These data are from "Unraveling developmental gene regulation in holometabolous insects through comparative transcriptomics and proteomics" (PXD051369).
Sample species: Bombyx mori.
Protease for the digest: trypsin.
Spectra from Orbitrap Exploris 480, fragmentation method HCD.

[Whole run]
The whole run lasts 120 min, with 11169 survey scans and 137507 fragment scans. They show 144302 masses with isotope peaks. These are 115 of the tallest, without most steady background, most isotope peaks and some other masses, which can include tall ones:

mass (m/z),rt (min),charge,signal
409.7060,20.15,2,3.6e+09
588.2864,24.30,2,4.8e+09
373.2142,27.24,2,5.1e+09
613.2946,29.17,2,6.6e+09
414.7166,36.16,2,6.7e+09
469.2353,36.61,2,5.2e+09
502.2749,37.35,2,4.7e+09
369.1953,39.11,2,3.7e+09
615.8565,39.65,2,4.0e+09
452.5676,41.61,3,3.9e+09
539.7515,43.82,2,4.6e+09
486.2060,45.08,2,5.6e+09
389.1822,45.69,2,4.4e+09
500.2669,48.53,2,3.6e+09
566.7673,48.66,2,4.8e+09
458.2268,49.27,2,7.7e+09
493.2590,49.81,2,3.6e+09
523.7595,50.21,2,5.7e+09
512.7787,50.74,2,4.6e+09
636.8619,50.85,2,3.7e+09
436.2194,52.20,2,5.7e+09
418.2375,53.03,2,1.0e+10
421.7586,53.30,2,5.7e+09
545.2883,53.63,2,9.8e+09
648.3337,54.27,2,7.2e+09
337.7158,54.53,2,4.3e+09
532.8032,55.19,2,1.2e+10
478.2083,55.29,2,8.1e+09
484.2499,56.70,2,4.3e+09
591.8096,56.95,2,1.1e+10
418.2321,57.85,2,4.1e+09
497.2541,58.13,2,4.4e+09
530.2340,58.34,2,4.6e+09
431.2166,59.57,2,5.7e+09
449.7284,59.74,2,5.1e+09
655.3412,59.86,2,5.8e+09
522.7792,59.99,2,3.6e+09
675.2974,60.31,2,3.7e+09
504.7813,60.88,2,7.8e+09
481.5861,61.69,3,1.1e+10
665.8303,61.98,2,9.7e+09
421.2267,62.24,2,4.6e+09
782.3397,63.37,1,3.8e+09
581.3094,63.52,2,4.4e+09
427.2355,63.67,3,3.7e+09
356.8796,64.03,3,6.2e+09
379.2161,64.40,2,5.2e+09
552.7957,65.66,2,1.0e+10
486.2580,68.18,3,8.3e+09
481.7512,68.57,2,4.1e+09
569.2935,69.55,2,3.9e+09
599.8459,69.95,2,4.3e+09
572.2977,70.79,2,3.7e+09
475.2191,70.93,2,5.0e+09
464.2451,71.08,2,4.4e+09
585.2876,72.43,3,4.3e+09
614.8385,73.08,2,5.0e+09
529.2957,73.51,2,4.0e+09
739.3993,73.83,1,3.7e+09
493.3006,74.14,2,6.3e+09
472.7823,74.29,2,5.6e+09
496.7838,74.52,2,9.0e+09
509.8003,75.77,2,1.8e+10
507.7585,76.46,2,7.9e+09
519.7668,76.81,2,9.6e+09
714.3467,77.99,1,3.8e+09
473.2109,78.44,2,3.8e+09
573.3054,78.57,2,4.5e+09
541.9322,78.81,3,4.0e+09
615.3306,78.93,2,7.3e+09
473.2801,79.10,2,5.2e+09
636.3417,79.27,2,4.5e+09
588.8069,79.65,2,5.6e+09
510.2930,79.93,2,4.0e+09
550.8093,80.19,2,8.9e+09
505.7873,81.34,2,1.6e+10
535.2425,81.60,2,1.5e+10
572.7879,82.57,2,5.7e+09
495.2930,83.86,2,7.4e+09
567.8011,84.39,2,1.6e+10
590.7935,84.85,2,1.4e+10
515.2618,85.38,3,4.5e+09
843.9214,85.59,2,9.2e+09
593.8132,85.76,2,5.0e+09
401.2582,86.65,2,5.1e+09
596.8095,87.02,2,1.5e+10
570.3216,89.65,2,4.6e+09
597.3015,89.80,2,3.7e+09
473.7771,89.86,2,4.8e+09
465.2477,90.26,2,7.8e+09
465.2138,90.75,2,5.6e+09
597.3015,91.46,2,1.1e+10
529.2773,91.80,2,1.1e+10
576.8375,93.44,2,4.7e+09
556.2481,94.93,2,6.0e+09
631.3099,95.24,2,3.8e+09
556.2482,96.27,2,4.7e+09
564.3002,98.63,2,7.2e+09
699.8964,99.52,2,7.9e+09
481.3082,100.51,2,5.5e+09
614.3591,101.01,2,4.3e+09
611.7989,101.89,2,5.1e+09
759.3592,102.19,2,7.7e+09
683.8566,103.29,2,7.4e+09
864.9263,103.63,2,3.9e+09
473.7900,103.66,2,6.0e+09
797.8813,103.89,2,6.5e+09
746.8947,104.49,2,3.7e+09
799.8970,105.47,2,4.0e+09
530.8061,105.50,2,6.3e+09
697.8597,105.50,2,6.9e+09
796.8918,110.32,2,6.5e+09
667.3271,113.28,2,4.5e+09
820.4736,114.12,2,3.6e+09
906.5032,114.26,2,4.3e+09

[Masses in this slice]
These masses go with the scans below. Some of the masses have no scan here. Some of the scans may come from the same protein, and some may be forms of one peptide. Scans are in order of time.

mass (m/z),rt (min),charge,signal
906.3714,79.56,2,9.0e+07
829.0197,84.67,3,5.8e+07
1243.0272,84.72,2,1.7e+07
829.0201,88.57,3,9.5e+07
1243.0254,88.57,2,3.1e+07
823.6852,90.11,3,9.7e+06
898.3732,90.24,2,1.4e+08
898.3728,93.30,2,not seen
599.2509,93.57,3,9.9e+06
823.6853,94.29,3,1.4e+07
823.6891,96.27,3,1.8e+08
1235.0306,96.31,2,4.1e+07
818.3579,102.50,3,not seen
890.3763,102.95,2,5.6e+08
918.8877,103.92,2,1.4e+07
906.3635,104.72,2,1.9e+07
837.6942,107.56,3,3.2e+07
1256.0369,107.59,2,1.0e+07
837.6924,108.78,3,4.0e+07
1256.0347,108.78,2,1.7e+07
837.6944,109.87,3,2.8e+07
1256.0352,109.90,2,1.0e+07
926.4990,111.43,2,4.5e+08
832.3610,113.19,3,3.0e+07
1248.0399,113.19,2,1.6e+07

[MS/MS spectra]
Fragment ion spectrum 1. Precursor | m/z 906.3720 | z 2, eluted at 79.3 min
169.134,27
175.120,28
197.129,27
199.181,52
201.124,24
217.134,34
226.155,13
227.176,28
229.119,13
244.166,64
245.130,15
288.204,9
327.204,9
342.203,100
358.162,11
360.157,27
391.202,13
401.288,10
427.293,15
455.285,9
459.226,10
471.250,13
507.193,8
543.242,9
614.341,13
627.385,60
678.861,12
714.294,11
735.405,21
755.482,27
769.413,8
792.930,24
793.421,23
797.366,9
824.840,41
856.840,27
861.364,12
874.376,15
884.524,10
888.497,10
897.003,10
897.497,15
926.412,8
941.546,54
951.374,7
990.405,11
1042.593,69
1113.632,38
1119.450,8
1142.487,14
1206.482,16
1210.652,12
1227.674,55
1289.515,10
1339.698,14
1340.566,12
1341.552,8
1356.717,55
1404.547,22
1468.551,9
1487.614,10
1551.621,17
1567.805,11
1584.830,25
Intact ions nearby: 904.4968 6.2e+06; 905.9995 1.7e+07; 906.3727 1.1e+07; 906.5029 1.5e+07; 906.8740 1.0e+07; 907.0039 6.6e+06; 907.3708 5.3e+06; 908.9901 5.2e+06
Candidate peptides:
1. VPFDM[+15.9949]SEEFC[+57.0215]YM[+15.9949]PK | 0.99
Protein: Sex-specific storage-protein 2 (SP2, P20613)
Fragment matches: 244.166 y(2) | 824.840 y(13)-64^2+ | 856.840 y(13)^2+ | 197.129 b(2) | 169.134 a(2) | 1404.547 y(11)-64 | 1551.621 y(12)-64 | 1206.482 y(9) | 874.376 precursor-64^2+ | 1142.487 y(9)-64 | 391.202 y(3) | 226.155 y(2)-18 | 861.364 y(6) | 990.405 y(7) | 714.294 y(5) | 1289.515 y(10)-64 | 459.226 b(4) | 327.204 y(3)-64 | 1468.551 y(11) | 797.366 y(6)-64 | 926.412 y(7)-64 | 1119.450 y(8) | 951.374 b(8)
Probable co-eluting peptide: LIDIENATGEKPEIIR/2 at m/z 906.00, with 175.120 y(1) | 227.176 b(2) | 288.204 y(2) | 342.203 b(3) | 401.288 y(3) | 455.285 b(4) | 627.385 y(5) | 755.482 y(6) | 769.413 b(7) | 884.524 y(7) | 941.546 y(8) | 1042.593 y(9) | 1113.632 y(10) | 1227.674 y(11) | 1356.717 y(12) | 1584.830 y(14)

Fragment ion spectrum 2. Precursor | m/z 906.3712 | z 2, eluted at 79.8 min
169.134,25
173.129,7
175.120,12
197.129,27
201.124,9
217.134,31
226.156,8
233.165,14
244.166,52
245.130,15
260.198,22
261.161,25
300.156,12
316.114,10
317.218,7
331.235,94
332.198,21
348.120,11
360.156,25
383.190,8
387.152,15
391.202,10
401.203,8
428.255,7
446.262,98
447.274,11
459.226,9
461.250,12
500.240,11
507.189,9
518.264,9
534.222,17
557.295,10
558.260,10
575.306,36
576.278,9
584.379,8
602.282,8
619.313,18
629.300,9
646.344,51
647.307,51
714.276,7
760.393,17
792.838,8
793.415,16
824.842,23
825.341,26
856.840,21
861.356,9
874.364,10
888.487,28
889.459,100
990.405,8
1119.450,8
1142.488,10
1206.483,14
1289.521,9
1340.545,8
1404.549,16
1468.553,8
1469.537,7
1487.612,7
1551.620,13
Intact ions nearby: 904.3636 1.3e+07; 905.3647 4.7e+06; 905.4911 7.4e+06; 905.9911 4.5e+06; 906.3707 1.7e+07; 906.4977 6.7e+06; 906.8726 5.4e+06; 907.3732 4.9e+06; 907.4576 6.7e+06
Same precursor as scan 1. Shared peaks include scan 1's b(4), y(2), y(3), y(7), y(8), y(9), y(11) and y(13)^2+.
Candidate peptides:
1. VPFDM[+15.9949]SEEFC[+57.0215]YM[+15.9949]PK | 0.99
Protein: Sex-specific storage-protein 2 (SP2, P20613)
Fragment matches: 244.166 y(2) | 197.129 b(2) | 825.341 y(13)-64^2+ iso1 | 169.134 a(2) | 824.842 y(13)-64^2+ | 856.840 y(13)^2+ | 1404.549 y(11)-64 | 1206.483 y(9) | 1551.620 y(12)-64 | 1142.488 y(9)-64 | 391.202 y(3) | 629.300 b(6)-64 | 459.226 b(4) | 1289.521 y(10)-64 | 1119.450 y(8) | 1468.553 y(11) | 226.156 y(2)-18 | 990.405 y(7)

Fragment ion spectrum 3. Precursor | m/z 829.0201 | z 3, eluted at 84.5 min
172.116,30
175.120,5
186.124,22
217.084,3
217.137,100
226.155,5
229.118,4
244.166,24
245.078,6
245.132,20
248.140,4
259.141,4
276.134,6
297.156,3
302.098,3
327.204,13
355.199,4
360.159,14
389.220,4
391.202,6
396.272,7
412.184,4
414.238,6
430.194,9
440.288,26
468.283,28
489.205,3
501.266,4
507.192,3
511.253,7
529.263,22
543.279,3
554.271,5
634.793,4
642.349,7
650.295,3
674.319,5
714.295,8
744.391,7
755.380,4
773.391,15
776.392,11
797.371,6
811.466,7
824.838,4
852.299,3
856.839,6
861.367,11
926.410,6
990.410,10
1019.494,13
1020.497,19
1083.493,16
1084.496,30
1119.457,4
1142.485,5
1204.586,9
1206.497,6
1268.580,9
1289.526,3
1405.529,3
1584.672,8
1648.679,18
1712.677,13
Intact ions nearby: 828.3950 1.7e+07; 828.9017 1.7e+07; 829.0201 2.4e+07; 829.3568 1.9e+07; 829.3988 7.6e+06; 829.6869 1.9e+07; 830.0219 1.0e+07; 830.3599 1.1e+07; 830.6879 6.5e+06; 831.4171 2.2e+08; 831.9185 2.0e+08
Compared with scan 1, this peptide measures about 673.31 Da heavier. Recurring here: that scan's y(2), y(3), y(5), y(6), y(7), y(8), y(9) and y(13)^2+.
Candidate peptides:
1. MLDEGKVPFDM[+15.9949]SEEFC[+57.0215]YM[+15.9949]PK | 0.99
Protein: Sex-specific storage-protein 2 (SP2, P20613)
Fragment matches: 217.137 a(2) | 244.166 y(2) | 245.132 b(2) | 1648.679 y(13)-64 | 773.391 b(7) | 360.159 b(3) | 1712.677 y(13) | 327.204 y(3)-64 | 861.367 y(6) | 990.410 y(7) | 430.194 int DEGK | 714.295 y(5) | 391.202 y(3) | 1206.497 y(9) | 856.839 y(13)^2+ | 797.371 y(6)-64 | 414.238 int EGKV | 926.410 y(7)-64 | 554.271 y(4) | 226.155 y(2)-18 | 1142.485 y(9)-64 | 674.319 b(6) | 824.838 y(13)-64^2+ | 755.380 b(7)-18 | 1119.457 y(8) | 650.295 y(5)-64 | 1289.526 y(10)-64 | 302.098 int DEG | 507.192 int PFDM[+15.9949] | 489.205 b(4)

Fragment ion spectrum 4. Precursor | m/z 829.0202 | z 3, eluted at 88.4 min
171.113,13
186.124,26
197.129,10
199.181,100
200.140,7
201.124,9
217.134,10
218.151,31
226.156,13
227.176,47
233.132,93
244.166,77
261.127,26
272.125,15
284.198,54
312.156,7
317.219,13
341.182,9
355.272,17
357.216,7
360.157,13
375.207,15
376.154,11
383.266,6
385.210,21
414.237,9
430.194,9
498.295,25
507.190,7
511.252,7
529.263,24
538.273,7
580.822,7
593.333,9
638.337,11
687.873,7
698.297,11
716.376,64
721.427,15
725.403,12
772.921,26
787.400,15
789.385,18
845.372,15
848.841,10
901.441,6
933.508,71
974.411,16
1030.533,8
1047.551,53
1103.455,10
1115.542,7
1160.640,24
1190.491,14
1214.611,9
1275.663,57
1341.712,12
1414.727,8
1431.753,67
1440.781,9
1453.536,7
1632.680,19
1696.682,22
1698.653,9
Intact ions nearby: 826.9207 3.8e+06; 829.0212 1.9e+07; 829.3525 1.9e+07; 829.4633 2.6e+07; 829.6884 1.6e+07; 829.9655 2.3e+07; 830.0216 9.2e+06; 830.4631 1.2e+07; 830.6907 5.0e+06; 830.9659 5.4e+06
Candidate peptides:
1. M[+15.9949]LDEGKVPFDM[+15.9949]SEEFC[+57.0215]YMPK | 0.99
Protein: Sex-specific storage-protein 2 (SP2, P20613)
Fragment matches: 233.132 a(2) | 244.166 y(2) | 261.127 b(2) | 1696.682 y(13) | 1632.680 y(13)-64 | 789.385 b(7) | 974.411 y(7) | 845.372 y(6) | 375.207 y(3) | 1190.491 y(9) | 226.156 y(2)-18 | 360.157 int PFD | 376.154 b(3) | 698.297 y(5) | 848.841 y(13)^2+ | 197.129 b(2)-64 | 1103.455 y(8) | 430.194 int DEGK | 414.237 int EGKV | 312.156 b(3)-64 | 538.273 y(4) | 507.190 int PFDM[+15.9949]
Probable co-eluting peptide: IIGVDINPDKFEVAK/2 at m/z 829.46, with 218.151 y(2) | 227.176 b(2) | 284.198 b(3) | 317.219 y(3) | 383.266 b(4) | 498.295 b(5) | 593.333 y(5) | 721.427 y(6) | 933.508 y(8) | 1047.551 y(9) | 1160.640 y(10) | 1275.663 y(11) | 1341.712 b(12) | 1431.753 y(13) | 1440.781 b(13)

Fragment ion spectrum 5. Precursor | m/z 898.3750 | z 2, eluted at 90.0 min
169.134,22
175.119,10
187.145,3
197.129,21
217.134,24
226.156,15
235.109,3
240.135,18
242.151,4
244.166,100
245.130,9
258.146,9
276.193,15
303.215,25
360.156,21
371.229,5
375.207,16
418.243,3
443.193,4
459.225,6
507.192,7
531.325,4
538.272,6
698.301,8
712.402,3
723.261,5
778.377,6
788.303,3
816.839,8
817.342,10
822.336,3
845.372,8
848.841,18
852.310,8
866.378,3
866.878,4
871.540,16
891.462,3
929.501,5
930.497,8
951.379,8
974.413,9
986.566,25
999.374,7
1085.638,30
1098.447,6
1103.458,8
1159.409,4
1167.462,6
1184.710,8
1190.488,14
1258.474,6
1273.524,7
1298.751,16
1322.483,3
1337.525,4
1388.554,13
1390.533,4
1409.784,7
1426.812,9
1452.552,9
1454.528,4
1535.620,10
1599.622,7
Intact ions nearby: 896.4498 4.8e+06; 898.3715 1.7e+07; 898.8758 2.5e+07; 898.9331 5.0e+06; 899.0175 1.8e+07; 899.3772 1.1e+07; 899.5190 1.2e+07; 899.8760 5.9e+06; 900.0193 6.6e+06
Against scan 2, the neutral mass is about 15.99 Da lighter. Recurring here: scan 2's b(2), b(4) and y(2). Shifted by that mass: that scan's y(3) to 375.207, y(7) to 974.413, y(8) to 1103.458, y(9) to 1190.488, y(11) to 1452.552.
Candidate peptides:
1. VPFDM[+15.9949]SEEFC[+57.0215]YMPK | 0.99
Protein: Sex-specific storage-protein 2 (SP2, P20613)
Fragment matches: 244.166 y(2) | 217.134 int PF-28 | 169.134 a(2) | 197.129 b(2) | 360.156 int PFD | 848.841 y(13)^2+ | 375.207 y(3) | 226.156 y(2)-18 | 1190.488 y(9) | 1388.554 y(11)-64 | 1535.620 y(12)-64 | 817.342 y(13)-64^2+ iso1 | 974.413 y(7) | 245.130 int PF | 1452.552 y(11) | 951.379 b(8) | 1103.458 y(8) | 845.372 y(6) | 816.839 y(13)-64^2+ | 698.301 y(5) | 507.192 int PFDM[+15.9949] | 1273.524 y(10)-64 | 1599.622 y(12) | 459.225 b(4) | 538.272 y(4) | 1258.474 b(10) | 1098.447 b(9) | 866.878 precursor-64^2+ iso1 | 1337.525 y(10) | 866.378 precursor-64^2+ | 822.336 b(7)

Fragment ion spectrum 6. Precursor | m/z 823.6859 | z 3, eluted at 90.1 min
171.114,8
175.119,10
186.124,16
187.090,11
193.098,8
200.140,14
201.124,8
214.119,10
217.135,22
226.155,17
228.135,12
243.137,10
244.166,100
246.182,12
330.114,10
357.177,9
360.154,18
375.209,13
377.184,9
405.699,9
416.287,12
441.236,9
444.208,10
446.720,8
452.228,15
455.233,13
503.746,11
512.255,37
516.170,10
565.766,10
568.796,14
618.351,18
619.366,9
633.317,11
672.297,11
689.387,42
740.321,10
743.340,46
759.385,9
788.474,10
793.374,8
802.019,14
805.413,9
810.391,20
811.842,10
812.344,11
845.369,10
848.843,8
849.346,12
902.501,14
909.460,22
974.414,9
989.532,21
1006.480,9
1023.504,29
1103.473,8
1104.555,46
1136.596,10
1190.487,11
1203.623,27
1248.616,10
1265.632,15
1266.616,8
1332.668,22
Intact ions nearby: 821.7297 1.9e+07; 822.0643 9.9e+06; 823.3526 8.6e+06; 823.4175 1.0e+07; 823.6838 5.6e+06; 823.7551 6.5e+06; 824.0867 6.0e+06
Compared with scan 3, this peptide measures about 16.00 Da lighter. Recurring here: scan 3's b(3) and y(2). Shifted by that mass: that scan's y(3) to 375.209, y(6) to 845.369, y(7) to 974.414, y(8) to 1103.473, y(9) to 1190.487.
Candidate peptides:
1. MLDEGKVPFDM[+15.9949]SEEFC[+57.0215]YMPK | 0.90
Protein: Sex-specific storage-protein 2 (SP2, P20613)
Fragment matches: 244.166 y(2) | 217.135 a(2) | 360.154 b(3) | 226.155 y(2)-18 | 375.209 y(3) | 849.346 y(13)^2+ iso1 | 1190.487 y(9) | 845.369 y(6) | 974.414 y(7) | 1103.473 y(8) | 848.843 y(13)^2+
Probable co-eluting peptide: LNHSPFNVNIEVDSNVASDAVVK/3 at m/z 823.42, with 228.135 b(2) | 246.182 y(2) | 416.287 y(4) | 452.228 b(4) | 618.351 y(6) | 689.387 y(7) | 810.391 b(7) | 902.501 y(9) | 909.460 b(8) | 989.532 y(10) | 1023.504 b(9) | 1104.555 y(11) | 1203.623 y(12) | 1265.632 b(11) | 1332.668 y(13)

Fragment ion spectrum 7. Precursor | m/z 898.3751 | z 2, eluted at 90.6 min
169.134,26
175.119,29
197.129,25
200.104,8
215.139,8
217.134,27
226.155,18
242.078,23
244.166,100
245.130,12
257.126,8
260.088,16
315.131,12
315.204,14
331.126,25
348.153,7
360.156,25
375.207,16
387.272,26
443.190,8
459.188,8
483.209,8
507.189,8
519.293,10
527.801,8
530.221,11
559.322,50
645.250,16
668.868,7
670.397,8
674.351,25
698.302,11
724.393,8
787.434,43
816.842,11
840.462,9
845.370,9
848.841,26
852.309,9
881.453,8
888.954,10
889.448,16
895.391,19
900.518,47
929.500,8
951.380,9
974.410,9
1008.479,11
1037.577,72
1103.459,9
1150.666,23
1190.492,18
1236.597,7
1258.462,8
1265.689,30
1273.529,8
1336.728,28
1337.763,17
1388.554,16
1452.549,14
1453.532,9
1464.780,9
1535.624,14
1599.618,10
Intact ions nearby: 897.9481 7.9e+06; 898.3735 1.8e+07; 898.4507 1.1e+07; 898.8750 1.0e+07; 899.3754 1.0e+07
Same precursor as scan 5. Shared peaks include that scan's y(5), y(6), y(7), y(8), y(9), y(11), y(12) and y(13)^2+.
Candidate peptides:
1. VPFDM[+15.9949]SEEFC[+57.0215]YMPK | 0.99
Protein: Sex-specific storage-protein 2 (SP2, P20613)
Fragment matches: 244.166 y(2) | 848.841 y(13)^2+ | 169.134 a(2) | 360.156 int PFD | 197.129 b(2) | 226.155 y(2)-18 | 1190.492 y(9) | 1388.554 y(11)-64 | 375.207 y(3) | 1452.549 y(11) | 1535.624 y(12)-64 | 816.842 y(13)-64^2+ | 698.302 y(5) | 1599.618 y(12) | 1103.459 y(8) | 951.380 b(8) | 974.410 y(7) | 845.370 y(6) | 1273.529 y(10)-64 | 507.189 int PFDM[+15.9949]
Probable co-eluting peptide: DSGAQADIHLLDGDLVR/2 at m/z 897.95, with 175.119 y(1) | 260.088 b(3) | 331.126 b(4) | 387.272 y(3) | 459.188 b(5) | 530.221 b(6) | 559.322 y(5) | 645.250 b(7) | 674.351 y(6) | 787.434 y(7) | 895.391 b(9) | 900.518 y(8) | 1008.479 b(10) | 1037.577 y(9) | 1150.666 y(10) | 1236.597 b(12) | 1265.689 y(11) | 1336.728 y(12) | 1464.780 y(13)

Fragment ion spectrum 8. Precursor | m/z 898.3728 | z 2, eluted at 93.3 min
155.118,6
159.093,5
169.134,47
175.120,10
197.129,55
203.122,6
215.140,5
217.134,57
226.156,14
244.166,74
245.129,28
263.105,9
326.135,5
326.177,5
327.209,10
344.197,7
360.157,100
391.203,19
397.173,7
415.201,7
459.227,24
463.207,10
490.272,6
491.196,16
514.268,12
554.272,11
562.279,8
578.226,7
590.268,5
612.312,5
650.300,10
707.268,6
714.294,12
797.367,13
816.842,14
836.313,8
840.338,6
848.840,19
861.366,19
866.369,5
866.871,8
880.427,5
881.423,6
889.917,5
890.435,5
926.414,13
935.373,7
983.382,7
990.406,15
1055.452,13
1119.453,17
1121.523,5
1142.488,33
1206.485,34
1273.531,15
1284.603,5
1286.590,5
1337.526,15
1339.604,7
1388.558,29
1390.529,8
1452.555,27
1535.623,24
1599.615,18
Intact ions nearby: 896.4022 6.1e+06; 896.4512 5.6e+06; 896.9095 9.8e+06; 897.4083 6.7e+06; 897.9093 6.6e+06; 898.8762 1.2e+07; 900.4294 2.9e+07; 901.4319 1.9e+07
Same precursor as scan 5, but 3 min later. A modification may sit on another residue here, which would move the fragments between the two sites. Shared peaks include scan 5's b(2), b(4), y(2), y(10), y(11), y(12) and y(13)^2+.
Candidate peptides:
1. VPFDMSEEFC[+57.0215]YM[+15.9949]PK | 0.99
Protein: Sex-specific storage-protein 2 (SP2, P20613)
Fragment matches: 360.157 int PFD | 244.166 y(2) | 217.134 int PF-28 | 197.129 b(2) | 169.134 a(2) | 1206.485 y(9) | 1142.488 y(9)-64 | 1388.558 y(11)-64 | 245.129 int PF | 1452.555 y(11) | 1535.623 y(12)-64 | 459.227 b(4) | 848.840 y(13)^2+ | 861.366 y(6) | 391.203 y(3) | 1599.615 y(12) | 1119.453 y(8) | 491.196 int PFDM | 1273.531 y(10)-64 | 990.406 y(7) | 1337.526 y(10) | 226.156 y(2)-18 | 816.842 y(13)-64^2+ | 926.414 y(7)-64 | 797.367 y(6)-64 | 1055.452 y(8)-64 | 714.294 y(5) | 554.272 y(4) | 650.300 y(5)-64 | 263.105 int FD | 578.226 int PFDMS | 344.197 b(3) | 707.268 int PFDMSE | 590.268 b(5)

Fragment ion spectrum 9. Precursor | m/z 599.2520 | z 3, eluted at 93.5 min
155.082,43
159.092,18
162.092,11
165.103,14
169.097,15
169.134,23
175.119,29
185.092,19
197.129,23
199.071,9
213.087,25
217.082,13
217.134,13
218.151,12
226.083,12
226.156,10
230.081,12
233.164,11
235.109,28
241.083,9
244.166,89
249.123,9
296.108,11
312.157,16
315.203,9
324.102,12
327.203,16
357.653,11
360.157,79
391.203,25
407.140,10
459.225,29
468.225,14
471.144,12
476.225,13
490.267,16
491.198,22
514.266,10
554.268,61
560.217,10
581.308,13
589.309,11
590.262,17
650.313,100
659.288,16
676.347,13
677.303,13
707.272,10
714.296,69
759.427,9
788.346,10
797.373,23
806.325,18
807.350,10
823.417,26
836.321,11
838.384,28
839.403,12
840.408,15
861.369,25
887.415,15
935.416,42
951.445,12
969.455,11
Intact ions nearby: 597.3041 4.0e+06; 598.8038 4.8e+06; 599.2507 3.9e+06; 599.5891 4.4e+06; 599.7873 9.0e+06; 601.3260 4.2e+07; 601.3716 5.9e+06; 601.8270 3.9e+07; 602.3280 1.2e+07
The same neutral mass as scan 5, in a different charge state, but 3 min later. A modification may sit on another residue here, which would move the fragments between the two sites. The peaks in common include scan 5's b(2), b(4) and y(2).
Candidate peptides:
1. VPFDMSEEFC[+57.0215]YM[+15.9949]PK | 0.99
Protein: Sex-specific storage-protein 2 (SP2, P20613)
Fragment matches: 244.166 y(2) | 360.157 int PFD | 714.296 y(5) | 554.268 y(4) | 459.225 b(4) | 391.203 y(3) | 861.369 y(6) | 197.129 b(2) | 169.134 a(2) | 797.373 y(6)-64 | 491.198 int PFDM | 590.262 b(5) | 327.203 y(3)-64 | 490.267 y(4)-64 | 659.288 b(6)-18 | 677.303 b(6) | 357.653 y(5)^2+ | 707.272 int PFDMSE | 226.156 y(2)-18

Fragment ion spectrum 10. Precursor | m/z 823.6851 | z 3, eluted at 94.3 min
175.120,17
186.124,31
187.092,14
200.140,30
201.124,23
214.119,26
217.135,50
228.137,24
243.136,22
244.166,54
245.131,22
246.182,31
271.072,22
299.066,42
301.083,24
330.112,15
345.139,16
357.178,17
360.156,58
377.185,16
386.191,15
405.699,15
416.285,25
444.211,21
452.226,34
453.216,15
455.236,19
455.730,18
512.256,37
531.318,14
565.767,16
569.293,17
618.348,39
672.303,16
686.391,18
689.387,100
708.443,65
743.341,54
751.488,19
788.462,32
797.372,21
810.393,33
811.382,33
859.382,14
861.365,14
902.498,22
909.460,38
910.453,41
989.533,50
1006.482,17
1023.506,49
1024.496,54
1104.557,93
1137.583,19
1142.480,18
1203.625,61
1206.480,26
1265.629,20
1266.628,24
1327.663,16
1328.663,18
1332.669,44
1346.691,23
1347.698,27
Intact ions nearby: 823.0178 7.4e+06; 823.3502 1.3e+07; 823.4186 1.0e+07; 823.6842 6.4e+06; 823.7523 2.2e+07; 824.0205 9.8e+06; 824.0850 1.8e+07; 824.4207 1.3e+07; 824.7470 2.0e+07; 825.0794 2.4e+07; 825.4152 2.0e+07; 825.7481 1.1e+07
Compared with scan 3, the neutral mass is about 16.01 Da lighter. The peaks in common include scan 3's b(2), b(3), y(2), y(6) and y(9).
Candidate peptides:
1. MLDEGKVPFDMSEEFC[+57.0215]YM[+15.9949]PK | 0.90
Protein: Sex-specific storage-protein 2 (SP2, P20613)
Fragment matches: 360.156 b(3) | 244.166 y(2) | 217.135 a(2) | 1206.480 y(9) | 245.131 b(2) | 1142.480 y(9)-64 | 861.365 y(6)
Probable co-eluting peptide: LNHSPFNVNIEVDSNVASDAVVK/3 at m/z 823.42, with 246.182 y(2) | 416.285 y(4) | 452.226 b(4) | 618.348 y(6) | 689.387 y(7) | 810.393 b(7) | 902.498 y(9) | 909.460 b(8) | 1023.506 b(9) | 1104.557 y(11) | 1203.625 y(12) | 1265.629 b(11) | 1332.669 y(13)

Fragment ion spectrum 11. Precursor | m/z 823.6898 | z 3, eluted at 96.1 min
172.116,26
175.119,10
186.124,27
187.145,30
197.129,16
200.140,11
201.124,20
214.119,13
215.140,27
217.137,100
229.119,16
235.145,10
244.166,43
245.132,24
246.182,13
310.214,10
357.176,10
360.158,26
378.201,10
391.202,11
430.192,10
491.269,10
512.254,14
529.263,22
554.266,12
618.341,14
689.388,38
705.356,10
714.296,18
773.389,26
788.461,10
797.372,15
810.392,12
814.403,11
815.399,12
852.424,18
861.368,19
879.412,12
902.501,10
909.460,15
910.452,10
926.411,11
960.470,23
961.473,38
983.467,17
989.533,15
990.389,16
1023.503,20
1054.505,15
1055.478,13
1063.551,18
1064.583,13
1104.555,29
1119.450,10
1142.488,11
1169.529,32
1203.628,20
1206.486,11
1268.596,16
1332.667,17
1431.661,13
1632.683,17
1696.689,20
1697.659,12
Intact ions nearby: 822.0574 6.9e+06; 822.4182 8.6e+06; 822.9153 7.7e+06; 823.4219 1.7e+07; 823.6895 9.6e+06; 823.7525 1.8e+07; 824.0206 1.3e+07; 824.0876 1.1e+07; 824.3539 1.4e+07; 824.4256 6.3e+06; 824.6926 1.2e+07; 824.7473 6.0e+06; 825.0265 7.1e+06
Same precursor as scan 10, but 2 min later. The peaks in common include scan 10's b(2), b(3), y(2), y(6) and y(9).
Candidate peptides:
1. MLDEGKVPFDMSEEFC[+57.0215]YM[+15.9949]PK | 0.99
Protein: Sex-specific storage-protein 2 (SP2, P20613)
Fragment matches: 217.137 a(2) | 244.166 y(2) | 773.389 b(7) | 360.158 b(3) | 245.132 b(2) | 1696.689 y(13) | 861.368 y(6) | 714.296 y(5) | 852.424 b(8)-18 | 1632.683 y(13)-64 | 797.372 y(6)-64 | 554.266 y(4) | 391.202 y(3) | 1206.486 y(9) | 1142.488 y(9)-64 | 926.411 y(7)-64 | 1119.450 y(8) | 430.192 int DEGK
Probable co-eluting peptide: LNHSPFNVNIEVDSNVASDAVVK/3 at m/z 823.42, with 246.182 y(2) | 689.388 y(7) | 810.392 b(7) | 902.501 y(9) | 909.460 b(8) | 989.533 y(10) | 1023.503 b(9) | 1104.555 y(11) | 1203.628 y(12) | 1332.667 y(13)

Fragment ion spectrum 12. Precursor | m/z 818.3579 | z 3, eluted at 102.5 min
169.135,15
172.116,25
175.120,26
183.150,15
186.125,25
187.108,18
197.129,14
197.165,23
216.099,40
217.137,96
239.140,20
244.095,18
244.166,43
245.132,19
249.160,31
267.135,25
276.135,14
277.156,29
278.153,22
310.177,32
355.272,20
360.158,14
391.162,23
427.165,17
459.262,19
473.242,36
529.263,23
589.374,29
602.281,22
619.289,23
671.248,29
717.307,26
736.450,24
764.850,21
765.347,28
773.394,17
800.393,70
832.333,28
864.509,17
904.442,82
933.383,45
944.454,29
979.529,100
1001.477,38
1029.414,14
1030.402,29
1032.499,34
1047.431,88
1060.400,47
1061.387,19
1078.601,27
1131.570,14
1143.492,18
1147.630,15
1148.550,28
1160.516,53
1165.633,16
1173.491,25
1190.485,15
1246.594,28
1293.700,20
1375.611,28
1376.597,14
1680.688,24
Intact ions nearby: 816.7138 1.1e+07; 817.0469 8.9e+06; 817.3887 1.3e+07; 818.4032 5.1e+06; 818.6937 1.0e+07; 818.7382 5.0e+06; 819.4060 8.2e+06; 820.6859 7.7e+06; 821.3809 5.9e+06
Candidate peptides:
1. DMHGETPYEIMFGPDIC[+57.0215]GPGTK at M+1 | 0.80
2. other | 0.20
Protein: Calreticulin (crt, Q7Z1E6), if the peptide is right
Fragment matches: 1160.516 y(21)-17^2+ | 1060.400 b(9) | 1001.477 y(10) | 671.248 b(6) | 944.454 y(9) | 1148.550 y(11) | 717.307 b(12)-18^2+ | 1173.491 b(10) | 619.289 y(6) | 459.262 y(5)
Probable co-eluting peptide: KILSFFQDVSQLNTDDEYYK/3 at m/z 818.40, with 310.177 y(2) | 355.272 b(3) | 473.242 y(3) | 589.374 b(5) | 602.281 y(4) | 933.383 y(7) | 979.529 b(8) | 1047.431 y(8) | 1078.601 b(9) | 1165.633 b(10) | 1375.611 y(11)

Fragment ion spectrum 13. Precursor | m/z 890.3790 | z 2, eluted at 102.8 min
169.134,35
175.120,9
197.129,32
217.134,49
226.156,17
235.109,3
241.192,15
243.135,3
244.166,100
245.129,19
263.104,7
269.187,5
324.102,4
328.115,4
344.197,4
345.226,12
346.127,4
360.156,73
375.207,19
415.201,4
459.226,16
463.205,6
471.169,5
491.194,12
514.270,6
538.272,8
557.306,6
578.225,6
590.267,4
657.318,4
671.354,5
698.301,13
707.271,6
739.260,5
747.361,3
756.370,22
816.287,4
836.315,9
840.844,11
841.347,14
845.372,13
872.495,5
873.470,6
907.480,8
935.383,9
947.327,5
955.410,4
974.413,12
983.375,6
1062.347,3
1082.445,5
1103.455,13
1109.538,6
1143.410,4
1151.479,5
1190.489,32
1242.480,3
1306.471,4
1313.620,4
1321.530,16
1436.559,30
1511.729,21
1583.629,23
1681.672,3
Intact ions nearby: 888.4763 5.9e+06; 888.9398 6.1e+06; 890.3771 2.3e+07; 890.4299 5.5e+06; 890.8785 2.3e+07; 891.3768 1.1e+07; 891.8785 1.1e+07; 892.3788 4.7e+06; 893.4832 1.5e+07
Compared with scan 8, the neutral mass is about 15.99 Da lighter. Recurring here: scan 8's b(2), b(3), b(4), b(5) and y(2). Shifted by that mass: scan 8's y(3) to 375.207, y(4) to 538.272, y(5) to 698.301, y(6) to 845.372, y(7) to 974.413.
Candidate peptides:
1. VPFDMSEEFC[+57.0215]YMPK | 0.99
Protein: Sex-specific storage-protein 2 (SP2, P20613)
Fragment matches: 244.166 y(2) | 360.156 int PFD | 217.134 int PF-28 | 169.134 a(2) | 1190.489 y(9) | 197.129 b(2) | 1436.559 y(11) | 1583.629 y(12) | 375.207 y(3) | 245.129 int PF | 226.156 y(2)-18 | 1321.530 y(10) | 459.226 b(4) | 841.347 y(13)^2+ iso1 | 1103.455 y(8) | 845.372 y(6) | 698.301 y(5) | 491.194 int PFDM | 974.413 y(7) | 840.844 y(13)^2+ | 935.383 b(8) | 538.272 y(4) | 263.104 int FD | 578.225 int PFDMS | 707.271 int PFDMSE | 471.169 int FC[+57.0215]Y | 1082.445 b(9) | 344.197 b(3) | 590.267 b(5) | 346.127 int SEE | 324.102 int C[+57.0215]Y | 328.115 int SEE-18 | 235.109 int FD-28 | 1242.480 b(10)

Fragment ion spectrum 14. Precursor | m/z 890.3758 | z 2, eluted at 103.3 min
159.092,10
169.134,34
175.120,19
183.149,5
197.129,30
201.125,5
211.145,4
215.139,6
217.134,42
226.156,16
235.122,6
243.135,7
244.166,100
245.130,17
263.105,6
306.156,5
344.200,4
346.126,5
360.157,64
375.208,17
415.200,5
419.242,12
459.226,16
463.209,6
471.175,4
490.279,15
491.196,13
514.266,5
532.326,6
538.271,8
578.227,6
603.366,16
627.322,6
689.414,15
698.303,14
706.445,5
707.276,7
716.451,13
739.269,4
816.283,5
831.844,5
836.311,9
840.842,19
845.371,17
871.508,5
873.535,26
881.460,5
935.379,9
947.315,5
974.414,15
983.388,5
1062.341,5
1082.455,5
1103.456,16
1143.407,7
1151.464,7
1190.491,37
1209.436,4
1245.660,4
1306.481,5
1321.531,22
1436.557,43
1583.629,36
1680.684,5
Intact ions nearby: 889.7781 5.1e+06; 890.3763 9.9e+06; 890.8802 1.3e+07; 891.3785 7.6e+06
The same precursor as scan 13. Recurring here: that scan's y(6), y(7), y(8), y(9), y(10), y(11), y(12) and y(13)^2+.
Candidate peptides:
1. VPFDMSEEFC[+57.0215]YMPK | 0.99
Protein: Sex-specific storage-protein 2 (SP2, P20613)
Fragment matches: 244.166 y(2) | 360.157 int PFD | 1436.557 y(11) | 217.134 int PF-28 | 1190.491 y(9) | 1583.629 y(12) | 169.134 a(2) | 197.129 b(2) | 1321.531 y(10) | 840.842 y(13)^2+ | 375.208 y(3) | 245.130 int PF | 845.371 y(6) | 226.156 y(2)-18 | 1103.456 y(8) | 459.226 b(4) | 974.414 y(7) | 698.303 y(5) | 491.196 int PFDM | 935.379 b(8) | 538.271 y(4) | 707.276 int PFDMSE | 578.227 int PFDMS | 263.105 int FD | 1082.455 b(9) | 346.126 int SEE | 1680.684 y(13) | 831.844 y(13)-18^2+ | 344.200 b(3) | 471.175 int FC[+57.0215]Y

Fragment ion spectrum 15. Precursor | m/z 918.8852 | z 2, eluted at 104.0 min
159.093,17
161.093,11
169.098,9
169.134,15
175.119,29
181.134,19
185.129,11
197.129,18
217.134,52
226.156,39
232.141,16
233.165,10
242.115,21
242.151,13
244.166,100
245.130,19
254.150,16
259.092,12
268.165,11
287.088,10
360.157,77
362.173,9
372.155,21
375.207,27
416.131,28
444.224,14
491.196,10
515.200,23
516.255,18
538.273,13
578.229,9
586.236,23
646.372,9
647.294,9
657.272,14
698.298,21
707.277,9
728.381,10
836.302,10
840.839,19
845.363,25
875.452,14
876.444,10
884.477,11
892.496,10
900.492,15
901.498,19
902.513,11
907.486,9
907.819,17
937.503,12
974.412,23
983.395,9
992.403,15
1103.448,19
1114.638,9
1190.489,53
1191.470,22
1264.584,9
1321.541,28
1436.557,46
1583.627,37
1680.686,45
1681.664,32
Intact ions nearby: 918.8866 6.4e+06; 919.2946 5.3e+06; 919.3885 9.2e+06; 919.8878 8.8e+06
Compared with scan 13, the neutral mass is about 57.01 Da heavier. Recurring here: scan 13's y(6), y(7), y(8), y(9), y(10), y(11), y(12) and y(13)^2+. Shifted by that mass: that scan's b(5) to 647.294, b(8) to 992.403.
Candidate peptides:
1. [+57.0215]-VPFDMSEEFC[+57.0215]YMPK | 0.85
2. other | 0.15
Protein: Sex-specific storage-protein 2 (SP2, P20613)
Fragment matches: 244.166 y(2) | 360.157 int PFD | 1190.489 y(9) | 217.134 int PF-28 | 1436.557 y(11) | 1680.686 y(13) | 226.156 a(2) | 1583.627 y(12) | 1321.541 y(10) | 375.207 y(3) | 845.363 y(6) | 974.412 y(7) | 698.298 y(5) | 1103.448 y(8) | 840.839 y(13)^2+ | 245.130 int PF | 516.255 b(4) | 254.150 b(2) | 992.403 b(8) | 538.273 y(4) | 259.092 int EE | 491.196 int PFDM | 578.229 int PFDMS | 707.277 int PFDMSE | 647.294 b(5)

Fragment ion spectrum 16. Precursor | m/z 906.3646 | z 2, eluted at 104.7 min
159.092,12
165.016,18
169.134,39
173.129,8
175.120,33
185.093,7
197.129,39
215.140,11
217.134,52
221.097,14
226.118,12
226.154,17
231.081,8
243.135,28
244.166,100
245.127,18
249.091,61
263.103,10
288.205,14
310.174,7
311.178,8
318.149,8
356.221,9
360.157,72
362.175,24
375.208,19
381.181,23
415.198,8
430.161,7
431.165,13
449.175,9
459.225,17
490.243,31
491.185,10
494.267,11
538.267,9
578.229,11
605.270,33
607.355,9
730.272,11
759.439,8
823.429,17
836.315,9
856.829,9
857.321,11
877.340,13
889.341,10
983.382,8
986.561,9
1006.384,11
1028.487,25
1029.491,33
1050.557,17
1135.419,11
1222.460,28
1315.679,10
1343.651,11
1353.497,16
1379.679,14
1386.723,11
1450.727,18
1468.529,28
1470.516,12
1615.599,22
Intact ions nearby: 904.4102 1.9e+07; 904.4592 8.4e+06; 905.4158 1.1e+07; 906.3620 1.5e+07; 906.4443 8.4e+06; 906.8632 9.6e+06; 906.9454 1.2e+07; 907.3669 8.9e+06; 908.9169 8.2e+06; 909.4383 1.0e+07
Candidate peptides: unknown

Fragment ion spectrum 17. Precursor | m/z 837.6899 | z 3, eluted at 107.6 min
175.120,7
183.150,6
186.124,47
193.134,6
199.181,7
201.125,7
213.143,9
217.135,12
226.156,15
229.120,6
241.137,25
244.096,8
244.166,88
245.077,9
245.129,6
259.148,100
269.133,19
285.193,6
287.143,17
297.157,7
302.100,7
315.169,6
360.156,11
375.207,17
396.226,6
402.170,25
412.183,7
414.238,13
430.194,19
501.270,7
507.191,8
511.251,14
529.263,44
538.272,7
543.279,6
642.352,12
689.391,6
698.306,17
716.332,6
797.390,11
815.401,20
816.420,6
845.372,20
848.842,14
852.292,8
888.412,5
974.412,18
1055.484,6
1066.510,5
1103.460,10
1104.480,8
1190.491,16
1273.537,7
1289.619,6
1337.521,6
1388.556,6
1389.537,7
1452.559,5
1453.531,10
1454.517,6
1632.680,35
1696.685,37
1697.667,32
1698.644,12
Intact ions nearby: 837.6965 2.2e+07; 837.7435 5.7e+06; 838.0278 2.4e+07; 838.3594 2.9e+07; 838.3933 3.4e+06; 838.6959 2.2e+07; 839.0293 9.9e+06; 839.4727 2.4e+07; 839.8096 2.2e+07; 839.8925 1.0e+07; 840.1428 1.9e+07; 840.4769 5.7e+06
Against scan 4, this peptide measures about 26.01 Da heavier. Recurring here: that scan's y(4), y(5), y(6), y(7), y(8), y(9), y(13) and y(13)^2+. Moved by the same mass: that scan's b(2) to 287.143, b(3) to 402.170, b(7) to 815.401.
Candidate peptides:
1. [+42.0106]-MLDEGKVPFDM[+15.9949]SEEFC[+57.0215]YMPK | 0.85
2. other | 0.15
Protein: Sex-specific storage-protein 2 (SP2, P20613)
Fragment matches: 259.148 a(2) | 244.166 y(2) | 186.124 int GK | 1696.685 y(13) | 1632.680 y(13)-64 | 402.170 b(3) | 845.372 y(6) | 815.401 b(7) | 269.133 b(2)-18 | 430.194 int DEGK | 974.412 y(7) | 287.143 b(2) | 698.306 y(5) | 375.207 y(3) | 1190.491 y(9) | 226.156 y(2)-18 | 848.842 y(13)^2+ | 414.238 int EGKV | 217.135 int PF-28 | 797.390 b(7)-18 | 360.156 int PFD | 1103.460 y(8) | 245.077 int DE | 507.191 int PFDM[+15.9949] | 538.272 y(4) | 297.157 int EGK-18 | 302.100 int DEG | 201.125 int LD-28 | 315.169 int EGK | 1388.556 y(11)-64 | 229.120 int LD | 716.332 b(6) | 285.193 int GKV | 245.129 int PF | 1337.521 y(10) | 1452.559 y(11)

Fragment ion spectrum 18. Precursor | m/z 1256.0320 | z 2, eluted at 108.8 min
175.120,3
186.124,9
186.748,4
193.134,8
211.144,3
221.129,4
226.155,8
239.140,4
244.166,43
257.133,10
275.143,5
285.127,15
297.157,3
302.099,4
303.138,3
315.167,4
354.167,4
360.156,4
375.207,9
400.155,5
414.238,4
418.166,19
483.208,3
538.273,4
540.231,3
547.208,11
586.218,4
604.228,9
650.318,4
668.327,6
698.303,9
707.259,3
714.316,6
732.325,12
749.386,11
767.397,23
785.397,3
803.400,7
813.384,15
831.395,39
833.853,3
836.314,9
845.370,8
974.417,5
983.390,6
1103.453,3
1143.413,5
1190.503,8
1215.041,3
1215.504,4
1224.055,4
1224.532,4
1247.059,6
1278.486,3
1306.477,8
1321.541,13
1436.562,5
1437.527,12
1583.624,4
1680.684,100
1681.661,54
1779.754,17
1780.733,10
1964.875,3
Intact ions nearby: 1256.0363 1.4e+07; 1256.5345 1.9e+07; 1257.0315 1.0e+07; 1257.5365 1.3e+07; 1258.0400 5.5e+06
The same neutral mass as scan 17, in a different charge state. A modification may sit on another residue here, which would move the fragments between the two sites. Shared peaks include that scan's y(2), y(3), y(4), y(5), y(6), y(7), y(8) and y(9).
Candidate peptides:
1. [+42.0106]-M[+15.9949]LDEGKVPFDMSEEFC[+57.0215]YMPK | 0.90
Protein: Sex-specific storage-protein 2 (SP2, P20613)
Fragment matches: 1680.684 y(13) | 244.166 y(2) | 831.395 b(7) | 767.397 b(7)-64 | 418.166 b(3) | 1779.754 y(14) | 813.384 b(7)-18 | 285.127 b(2)-18 | 1321.541 y(10) | 732.325 b(6) | 547.208 b(4) | 375.207 y(3) | 186.124 int GK | 698.303 y(5) | 604.228 b(5) | 226.155 y(2)-18 | 1190.503 y(9) | 845.370 y(6) | 803.400 a(7) | 714.316 b(6)-18 | 668.327 b(6)-64 | 1436.562 y(11) | 974.417 y(7) | 400.155 b(3)-18 | 275.143 a(2) | 354.167 b(3)-64 | 315.167 int EGK | 414.238 int EGKV | 302.099 int DEG | 538.273 y(4) | 586.218 b(5)-18 | 360.156 int PFD | 239.140 b(2)-64 | 1583.624 y(12) | 1964.875 y(16) | 833.853 b(14)^2+ | 540.231 b(5)-64 | 303.138 b(2) | 483.208 b(4)-64 | 297.157 int EGK-18 | 1103.453 y(8)

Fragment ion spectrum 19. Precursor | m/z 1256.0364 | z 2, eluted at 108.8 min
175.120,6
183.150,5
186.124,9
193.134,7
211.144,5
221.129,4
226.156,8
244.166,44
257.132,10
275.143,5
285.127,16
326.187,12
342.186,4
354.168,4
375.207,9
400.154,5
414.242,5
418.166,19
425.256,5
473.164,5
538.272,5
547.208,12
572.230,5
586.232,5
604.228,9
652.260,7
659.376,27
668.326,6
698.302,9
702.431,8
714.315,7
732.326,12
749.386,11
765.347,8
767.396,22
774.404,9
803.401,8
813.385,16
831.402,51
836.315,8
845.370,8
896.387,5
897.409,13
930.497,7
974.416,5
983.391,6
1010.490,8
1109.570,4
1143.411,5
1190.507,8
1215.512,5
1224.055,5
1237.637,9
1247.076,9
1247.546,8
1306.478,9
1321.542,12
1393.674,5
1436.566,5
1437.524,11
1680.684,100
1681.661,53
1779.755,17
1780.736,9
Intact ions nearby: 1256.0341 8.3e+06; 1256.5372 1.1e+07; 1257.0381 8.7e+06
The same precursor as scan 18 and at about the same time. Shared peaks include that scan's y(5), y(6), y(7), y(9), y(10), y(11), y(13) and y(14).
Candidate peptides:
1. [+42.0106]-M[+15.9949]LDEGKVPFDMSEEFC[+57.0215]YMPK | 0.90
Protein: Sex-specific storage-protein 2 (SP2, P20613)
Fragment matches: 1680.684 y(13) | 831.402 b(7) | 244.166 y(2) | 767.396 b(7)-64 | 418.166 b(3) | 1779.755 y(14) | 285.127 b(2)-18 | 813.385 b(7)-18 | 1321.542 y(10) | 732.326 b(6) | 547.208 b(4) | 186.124 int GK | 375.207 y(3) | 698.302 y(5) | 604.228 b(5) | 1190.507 y(9) | 845.370 y(6) | 803.401 a(7) | 226.156 y(2)-18 | 652.260 y(10)-18^2+ | 714.315 b(6)-18 | 668.326 b(6)-64 | 1436.566 y(11) | 974.416 y(7) | 400.154 b(3)-18 | 275.143 a(2) | 538.272 y(4) | 354.168 b(3)-64

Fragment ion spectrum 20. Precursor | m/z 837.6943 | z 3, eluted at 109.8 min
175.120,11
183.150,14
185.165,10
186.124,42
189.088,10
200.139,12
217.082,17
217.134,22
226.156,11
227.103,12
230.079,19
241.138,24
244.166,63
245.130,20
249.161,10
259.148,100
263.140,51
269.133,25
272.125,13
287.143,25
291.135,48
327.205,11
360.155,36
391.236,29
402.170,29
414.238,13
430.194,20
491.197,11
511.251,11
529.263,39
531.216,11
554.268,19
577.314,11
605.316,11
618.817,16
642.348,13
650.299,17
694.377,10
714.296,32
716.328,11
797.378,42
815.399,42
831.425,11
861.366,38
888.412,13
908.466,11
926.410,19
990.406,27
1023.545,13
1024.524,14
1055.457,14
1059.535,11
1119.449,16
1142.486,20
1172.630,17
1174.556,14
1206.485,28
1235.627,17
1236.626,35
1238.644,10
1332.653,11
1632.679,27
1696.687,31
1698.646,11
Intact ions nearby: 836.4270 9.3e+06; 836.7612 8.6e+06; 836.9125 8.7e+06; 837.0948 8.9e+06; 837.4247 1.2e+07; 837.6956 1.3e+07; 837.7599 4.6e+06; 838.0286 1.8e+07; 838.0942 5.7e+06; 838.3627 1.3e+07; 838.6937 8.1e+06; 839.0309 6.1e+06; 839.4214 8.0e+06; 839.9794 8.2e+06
Same precursor as scan 17, but 2 min later. A modification may sit on another residue here, which would move the fragments between the two sites. Shared peaks include scan 17's b(2), b(3), b(6), b(7), y(2) and y(13).
Candidate peptides:
1. [+42.0106]-MLDEGKVPFDMSEEFC[+57.0215]YM[+15.9949]PK | 0.80
2. other | 0.20
Protein: Sex-specific storage-protein 2 (SP2, P20613), if the peptide is right
Fragment matches: 259.148 a(2) | 244.166 y(2) | 186.124 int GK | 815.399 b(7) | 797.378 b(7)-18 | 861.366 y(6) | 360.155 int PFD | 714.296 y(5) | 1696.687 y(13) | 402.170 b(3) | 1206.485 y(9) | 990.406 y(7) | 1632.679 b(14)-18 | 269.133 b(2)-18 | 287.143 b(2) | 217.134 int PF-28 | 245.130 int PF | 1142.486 y(9)-64 | 430.194 int DEGK | 926.410 y(7)-64 | 554.268 y(4) | 217.082 int SE | 650.299 y(5)-64 | 1119.449 y(8) | 1055.457 y(17)^2+ | 1174.556 b(10) | 414.238 int EGKV | 226.156 y(2)-18 | 531.216 b(4) | 327.205 y(3)-64 | 716.328 b(6) | 1059.535 b(9) | 491.197 int PFDM | 189.088 int SE-28

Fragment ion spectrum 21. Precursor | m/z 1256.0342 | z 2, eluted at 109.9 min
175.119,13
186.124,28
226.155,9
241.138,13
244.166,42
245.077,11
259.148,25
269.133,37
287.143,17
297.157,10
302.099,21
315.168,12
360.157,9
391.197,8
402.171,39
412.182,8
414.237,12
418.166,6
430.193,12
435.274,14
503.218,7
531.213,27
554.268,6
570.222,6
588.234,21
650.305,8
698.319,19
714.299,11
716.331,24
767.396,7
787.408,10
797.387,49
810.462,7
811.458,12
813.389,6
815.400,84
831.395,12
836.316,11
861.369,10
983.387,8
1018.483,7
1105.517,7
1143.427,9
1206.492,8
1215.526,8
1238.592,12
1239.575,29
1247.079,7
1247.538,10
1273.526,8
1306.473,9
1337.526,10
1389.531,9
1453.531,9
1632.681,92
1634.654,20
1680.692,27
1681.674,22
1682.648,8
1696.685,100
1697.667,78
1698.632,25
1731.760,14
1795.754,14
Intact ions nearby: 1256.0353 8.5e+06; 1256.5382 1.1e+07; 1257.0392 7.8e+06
Same neutral mass as scan 17, at another charge, but 2 min later. A modification may sit on another residue here, which would move the fragments between the two sites. Recurring here: that scan's b(2), b(3), b(6), b(7), y(2), y(10) and y(13).
Candidate peptides:
1. [+42.0106]-MLDEGKVPFDMSEEFC[+57.0215]YM[+15.9949]PK | 0.90
Protein: Sex-specific storage-protein 2 (SP2, P20613)
Fragment matches: 1696.685 y(13) | 1632.681 b(14)-18 | 815.400 b(7) | 797.387 b(7)-18 | 244.166 y(2) | 402.171 b(3) | 269.133 b(2)-18 | 186.124 int GK | 531.213 b(4) | 259.148 a(2) | 716.331 b(6) | 302.099 int DEG | 588.234 b(5) | 698.319 b(6)-18 | 287.143 b(2) | 1795.754 y(14) | 315.168 int EGK | 430.193 int DEGK | 414.237 int EGKV | 714.299 y(5) | 245.077 int DE | 787.408 a(7) | 1337.526 y(10) | 861.369 y(6) | 297.157 int EGK-18 | 1247.538 precursor-17^2+ | 360.157 int PFD | 226.155 y(2)-18 | 1273.526 y(10)-64 | 391.197 y(3) | 1206.492 y(9) | 503.218 a(4) | 570.222 b(5)-18 | 554.268 y(4)

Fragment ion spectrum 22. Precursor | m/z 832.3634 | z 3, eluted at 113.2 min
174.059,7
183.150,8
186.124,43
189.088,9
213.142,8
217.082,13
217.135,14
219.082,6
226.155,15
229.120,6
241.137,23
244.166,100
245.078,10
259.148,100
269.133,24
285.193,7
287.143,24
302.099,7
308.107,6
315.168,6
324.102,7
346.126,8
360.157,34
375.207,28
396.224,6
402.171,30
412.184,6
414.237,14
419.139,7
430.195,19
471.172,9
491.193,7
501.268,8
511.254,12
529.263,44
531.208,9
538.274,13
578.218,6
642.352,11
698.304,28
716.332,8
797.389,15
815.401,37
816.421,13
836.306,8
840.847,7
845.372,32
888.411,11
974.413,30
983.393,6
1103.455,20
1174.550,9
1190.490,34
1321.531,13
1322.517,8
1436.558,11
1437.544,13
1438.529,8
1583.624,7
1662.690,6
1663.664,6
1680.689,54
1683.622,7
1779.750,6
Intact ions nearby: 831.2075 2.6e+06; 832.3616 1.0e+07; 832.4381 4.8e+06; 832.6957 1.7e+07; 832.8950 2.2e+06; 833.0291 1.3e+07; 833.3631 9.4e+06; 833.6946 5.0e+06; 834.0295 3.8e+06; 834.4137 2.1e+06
Relative to scan 4, the neutral mass is about 10.03 Da heavier. The peaks in common include that scan's y(2), y(3), y(4), y(5), y(6), y(7), y(8) and y(9).
Candidate peptides:
1. [+26.0157]-M[+15.9949]LDEGKVPFDMSEEFC[+57.0215]YMPK | 0.90
Protein: Sex-specific storage-protein 2 (SP2, P20613)
Fragment matches: 259.148 a(2) | 244.166 y(2) | 1680.689 y(13) | 186.124 int GK | 815.401 b(7) | 1190.490 y(9) | 360.157 int PFD | 845.372 y(6) | 974.413 y(7) | 402.171 b(3) | 698.304 y(5) | 375.207 y(3) | 269.133 b(2)-18 | 287.143 b(2) | 1103.455 y(8) | 430.195 int DEGK | 797.389 b(7)-18 | 226.155 y(2)-18 | 414.237 int EGKV | 1321.531 y(10) | 217.082 int SE | 538.274 y(4) | 1436.558 y(11) | 245.078 int DE | 189.088 int SE-28 | 471.172 int FC[+57.0215]Y | 1174.550 b(10) | 346.126 int SEE | 716.332 b(6) | 302.099 int DEG | 174.059 b(1) | 324.102 int C[+57.0215]Y | 840.847 y(13)^2+ | 285.193 int GKV | 1583.624 y(12) | 219.082 int MS | 308.107 int FC[+57.0215] | 1779.750 y(14) | 315.168 int EGK | 229.120 int LD | 1663.664 y(13)-17

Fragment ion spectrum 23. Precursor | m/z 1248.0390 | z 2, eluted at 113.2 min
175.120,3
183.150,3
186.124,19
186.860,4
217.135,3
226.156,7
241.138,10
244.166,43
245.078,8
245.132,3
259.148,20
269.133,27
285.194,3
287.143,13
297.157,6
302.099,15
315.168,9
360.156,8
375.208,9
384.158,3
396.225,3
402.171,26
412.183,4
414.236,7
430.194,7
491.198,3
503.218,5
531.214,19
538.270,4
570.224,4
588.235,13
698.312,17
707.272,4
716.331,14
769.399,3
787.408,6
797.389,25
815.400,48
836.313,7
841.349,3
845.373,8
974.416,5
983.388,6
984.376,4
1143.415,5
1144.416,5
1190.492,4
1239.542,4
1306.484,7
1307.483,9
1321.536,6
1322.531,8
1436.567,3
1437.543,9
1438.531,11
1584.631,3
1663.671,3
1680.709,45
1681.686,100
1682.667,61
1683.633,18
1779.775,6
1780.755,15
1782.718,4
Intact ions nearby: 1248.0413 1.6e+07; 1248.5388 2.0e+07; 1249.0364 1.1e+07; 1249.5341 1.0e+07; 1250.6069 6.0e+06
Same neutral mass as scan 22, at another charge and at about the same time. The peaks in common include that scan's y(2), y(3), y(4), y(6), y(7), y(9), y(10) and y(11).
Candidate peptides:
1. [+26.0157]-M[+15.9949]LDEGKVPFDMSEEFC[+57.0215]YMPK | 0.85
2. other | 0.15
Protein: Sex-specific storage-protein 2 (SP2, P20613)
Fragment matches: 815.400 b(7) | 244.166 y(2) | 269.133 b(2)-18 | 402.171 b(3) | 797.389 b(7)-18 | 259.148 a(2) | 186.124 int GK | 531.214 b(4) | 302.099 int DEG | 1780.755 b(15)-17 | 716.331 b(6) | 588.235 b(5) | 287.143 b(2) | 375.208 y(3) | 315.168 int EGK | 360.156 int PFD | 245.078 int DE | 1322.531 y(10) iso1 | 845.373 y(6) | 226.156 y(2)-18 | 414.236 int EGKV | 430.194 int DEGK | 297.157 int EGK-18 | 1321.536 y(10) | 787.408 a(7) | 503.218 a(4) | 974.416 y(7) | 1190.492 y(9) | 570.224 b(5)-18 | 538.270 y(4) | 707.272 int PFDMSE | 491.198 int PFDM | 1436.567 y(11) | 384.158 b(3)-18 | 217.135 int PF-28 | 245.132 int PF | 285.194 int GKV

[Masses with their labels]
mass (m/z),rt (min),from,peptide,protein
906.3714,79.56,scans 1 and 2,VPFDM[+15.9949]SEEFC[+57.0215]YM[+15.9949]PK,SP2
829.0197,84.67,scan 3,MLDEGKVPFDM[+15.9949]SEEFC[+57.0215]YM[+15.9949]PK,SP2
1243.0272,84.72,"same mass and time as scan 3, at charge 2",MLDEGKVPFDM[+15.9949]SEEFC[+57.0215]YM[+15.9949]PK,SP2
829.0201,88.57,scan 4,M[+15.9949]LDEGKVPFDM[+15.9949]SEEFC[+57.0215]YMPK,SP2
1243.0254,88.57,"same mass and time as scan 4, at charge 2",M[+15.9949]LDEGKVPFDM[+15.9949]SEEFC[+57.0215]YMPK,SP2
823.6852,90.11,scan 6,MLDEGKVPFDM[+15.9949]SEEFC[+57.0215]YMPK,SP2
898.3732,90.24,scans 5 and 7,VPFDM[+15.9949]SEEFC[+57.0215]YMPK,SP2
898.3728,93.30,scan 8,VPFDMSEEFC[+57.0215]YM[+15.9949]PK,SP2
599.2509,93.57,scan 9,VPFDMSEEFC[+57.0215]YM[+15.9949]PK,SP2
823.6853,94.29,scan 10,MLDEGKVPFDMSEEFC[+57.0215]YM[+15.9949]PK,SP2
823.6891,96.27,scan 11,MLDEGKVPFDMSEEFC[+57.0215]YM[+15.9949]PK,SP2
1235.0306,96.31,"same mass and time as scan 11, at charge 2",MLDEGKVPFDMSEEFC[+57.0215]YM[+15.9949]PK,SP2
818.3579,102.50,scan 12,DMHGETPYEIMFGPDIC[+57.0215]GPGTK at M+1 (uncertain),"crt, if the peptide is right"
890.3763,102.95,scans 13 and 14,VPFDMSEEFC[+57.0215]YMPK,SP2
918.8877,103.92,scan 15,[+57.0215]-VPFDMSEEFC[+57.0215]YMPK,SP2
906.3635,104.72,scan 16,unknown,-
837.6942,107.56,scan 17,[+42.0106]-MLDEGKVPFDM[+15.9949]SEEFC[+57.0215]YMPK,SP2
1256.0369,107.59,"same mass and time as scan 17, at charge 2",[+42.0106]-MLDEGKVPFDM[+15.9949]SEEFC[+57.0215]YMPK,SP2
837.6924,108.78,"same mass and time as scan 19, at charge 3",[+42.0106]-M[+15.9949]LDEGKVPFDMSEEFC[+57.0215]YMPK,SP2
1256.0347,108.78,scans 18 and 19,[+42.0106]-M[+15.9949]LDEGKVPFDMSEEFC[+57.0215]YMPK,SP2
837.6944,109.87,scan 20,[+42.0106]-MLDEGKVPFDMSEEFC[+57.0215]YM[+15.9949]PK (uncertain),"SP2, if the peptide is right"
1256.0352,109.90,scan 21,[+42.0106]-MLDEGKVPFDMSEEFC[+57.0215]YM[+15.9949]PK,SP2
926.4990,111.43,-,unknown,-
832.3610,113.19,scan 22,[+26.0157]-M[+15.9949]LDEGKVPFDMSEEFC[+57.0215]YMPK,SP2
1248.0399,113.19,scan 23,[+26.0157]-M[+15.9949]LDEGKVPFDMSEEFC[+57.0215]YMPK,SP2

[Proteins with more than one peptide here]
- Scans 1, 2, 3, 4, 5, 6, 7, 8, 9, 10, 11, 13, 14, 15, 17, 18, 19, 21, 22 and 23: 2 peptides of Sex-specific storage-protein 2 (SP2, P20613). These scans cover residues 589-608 of its 704 residues. Scan 20 may belong here too.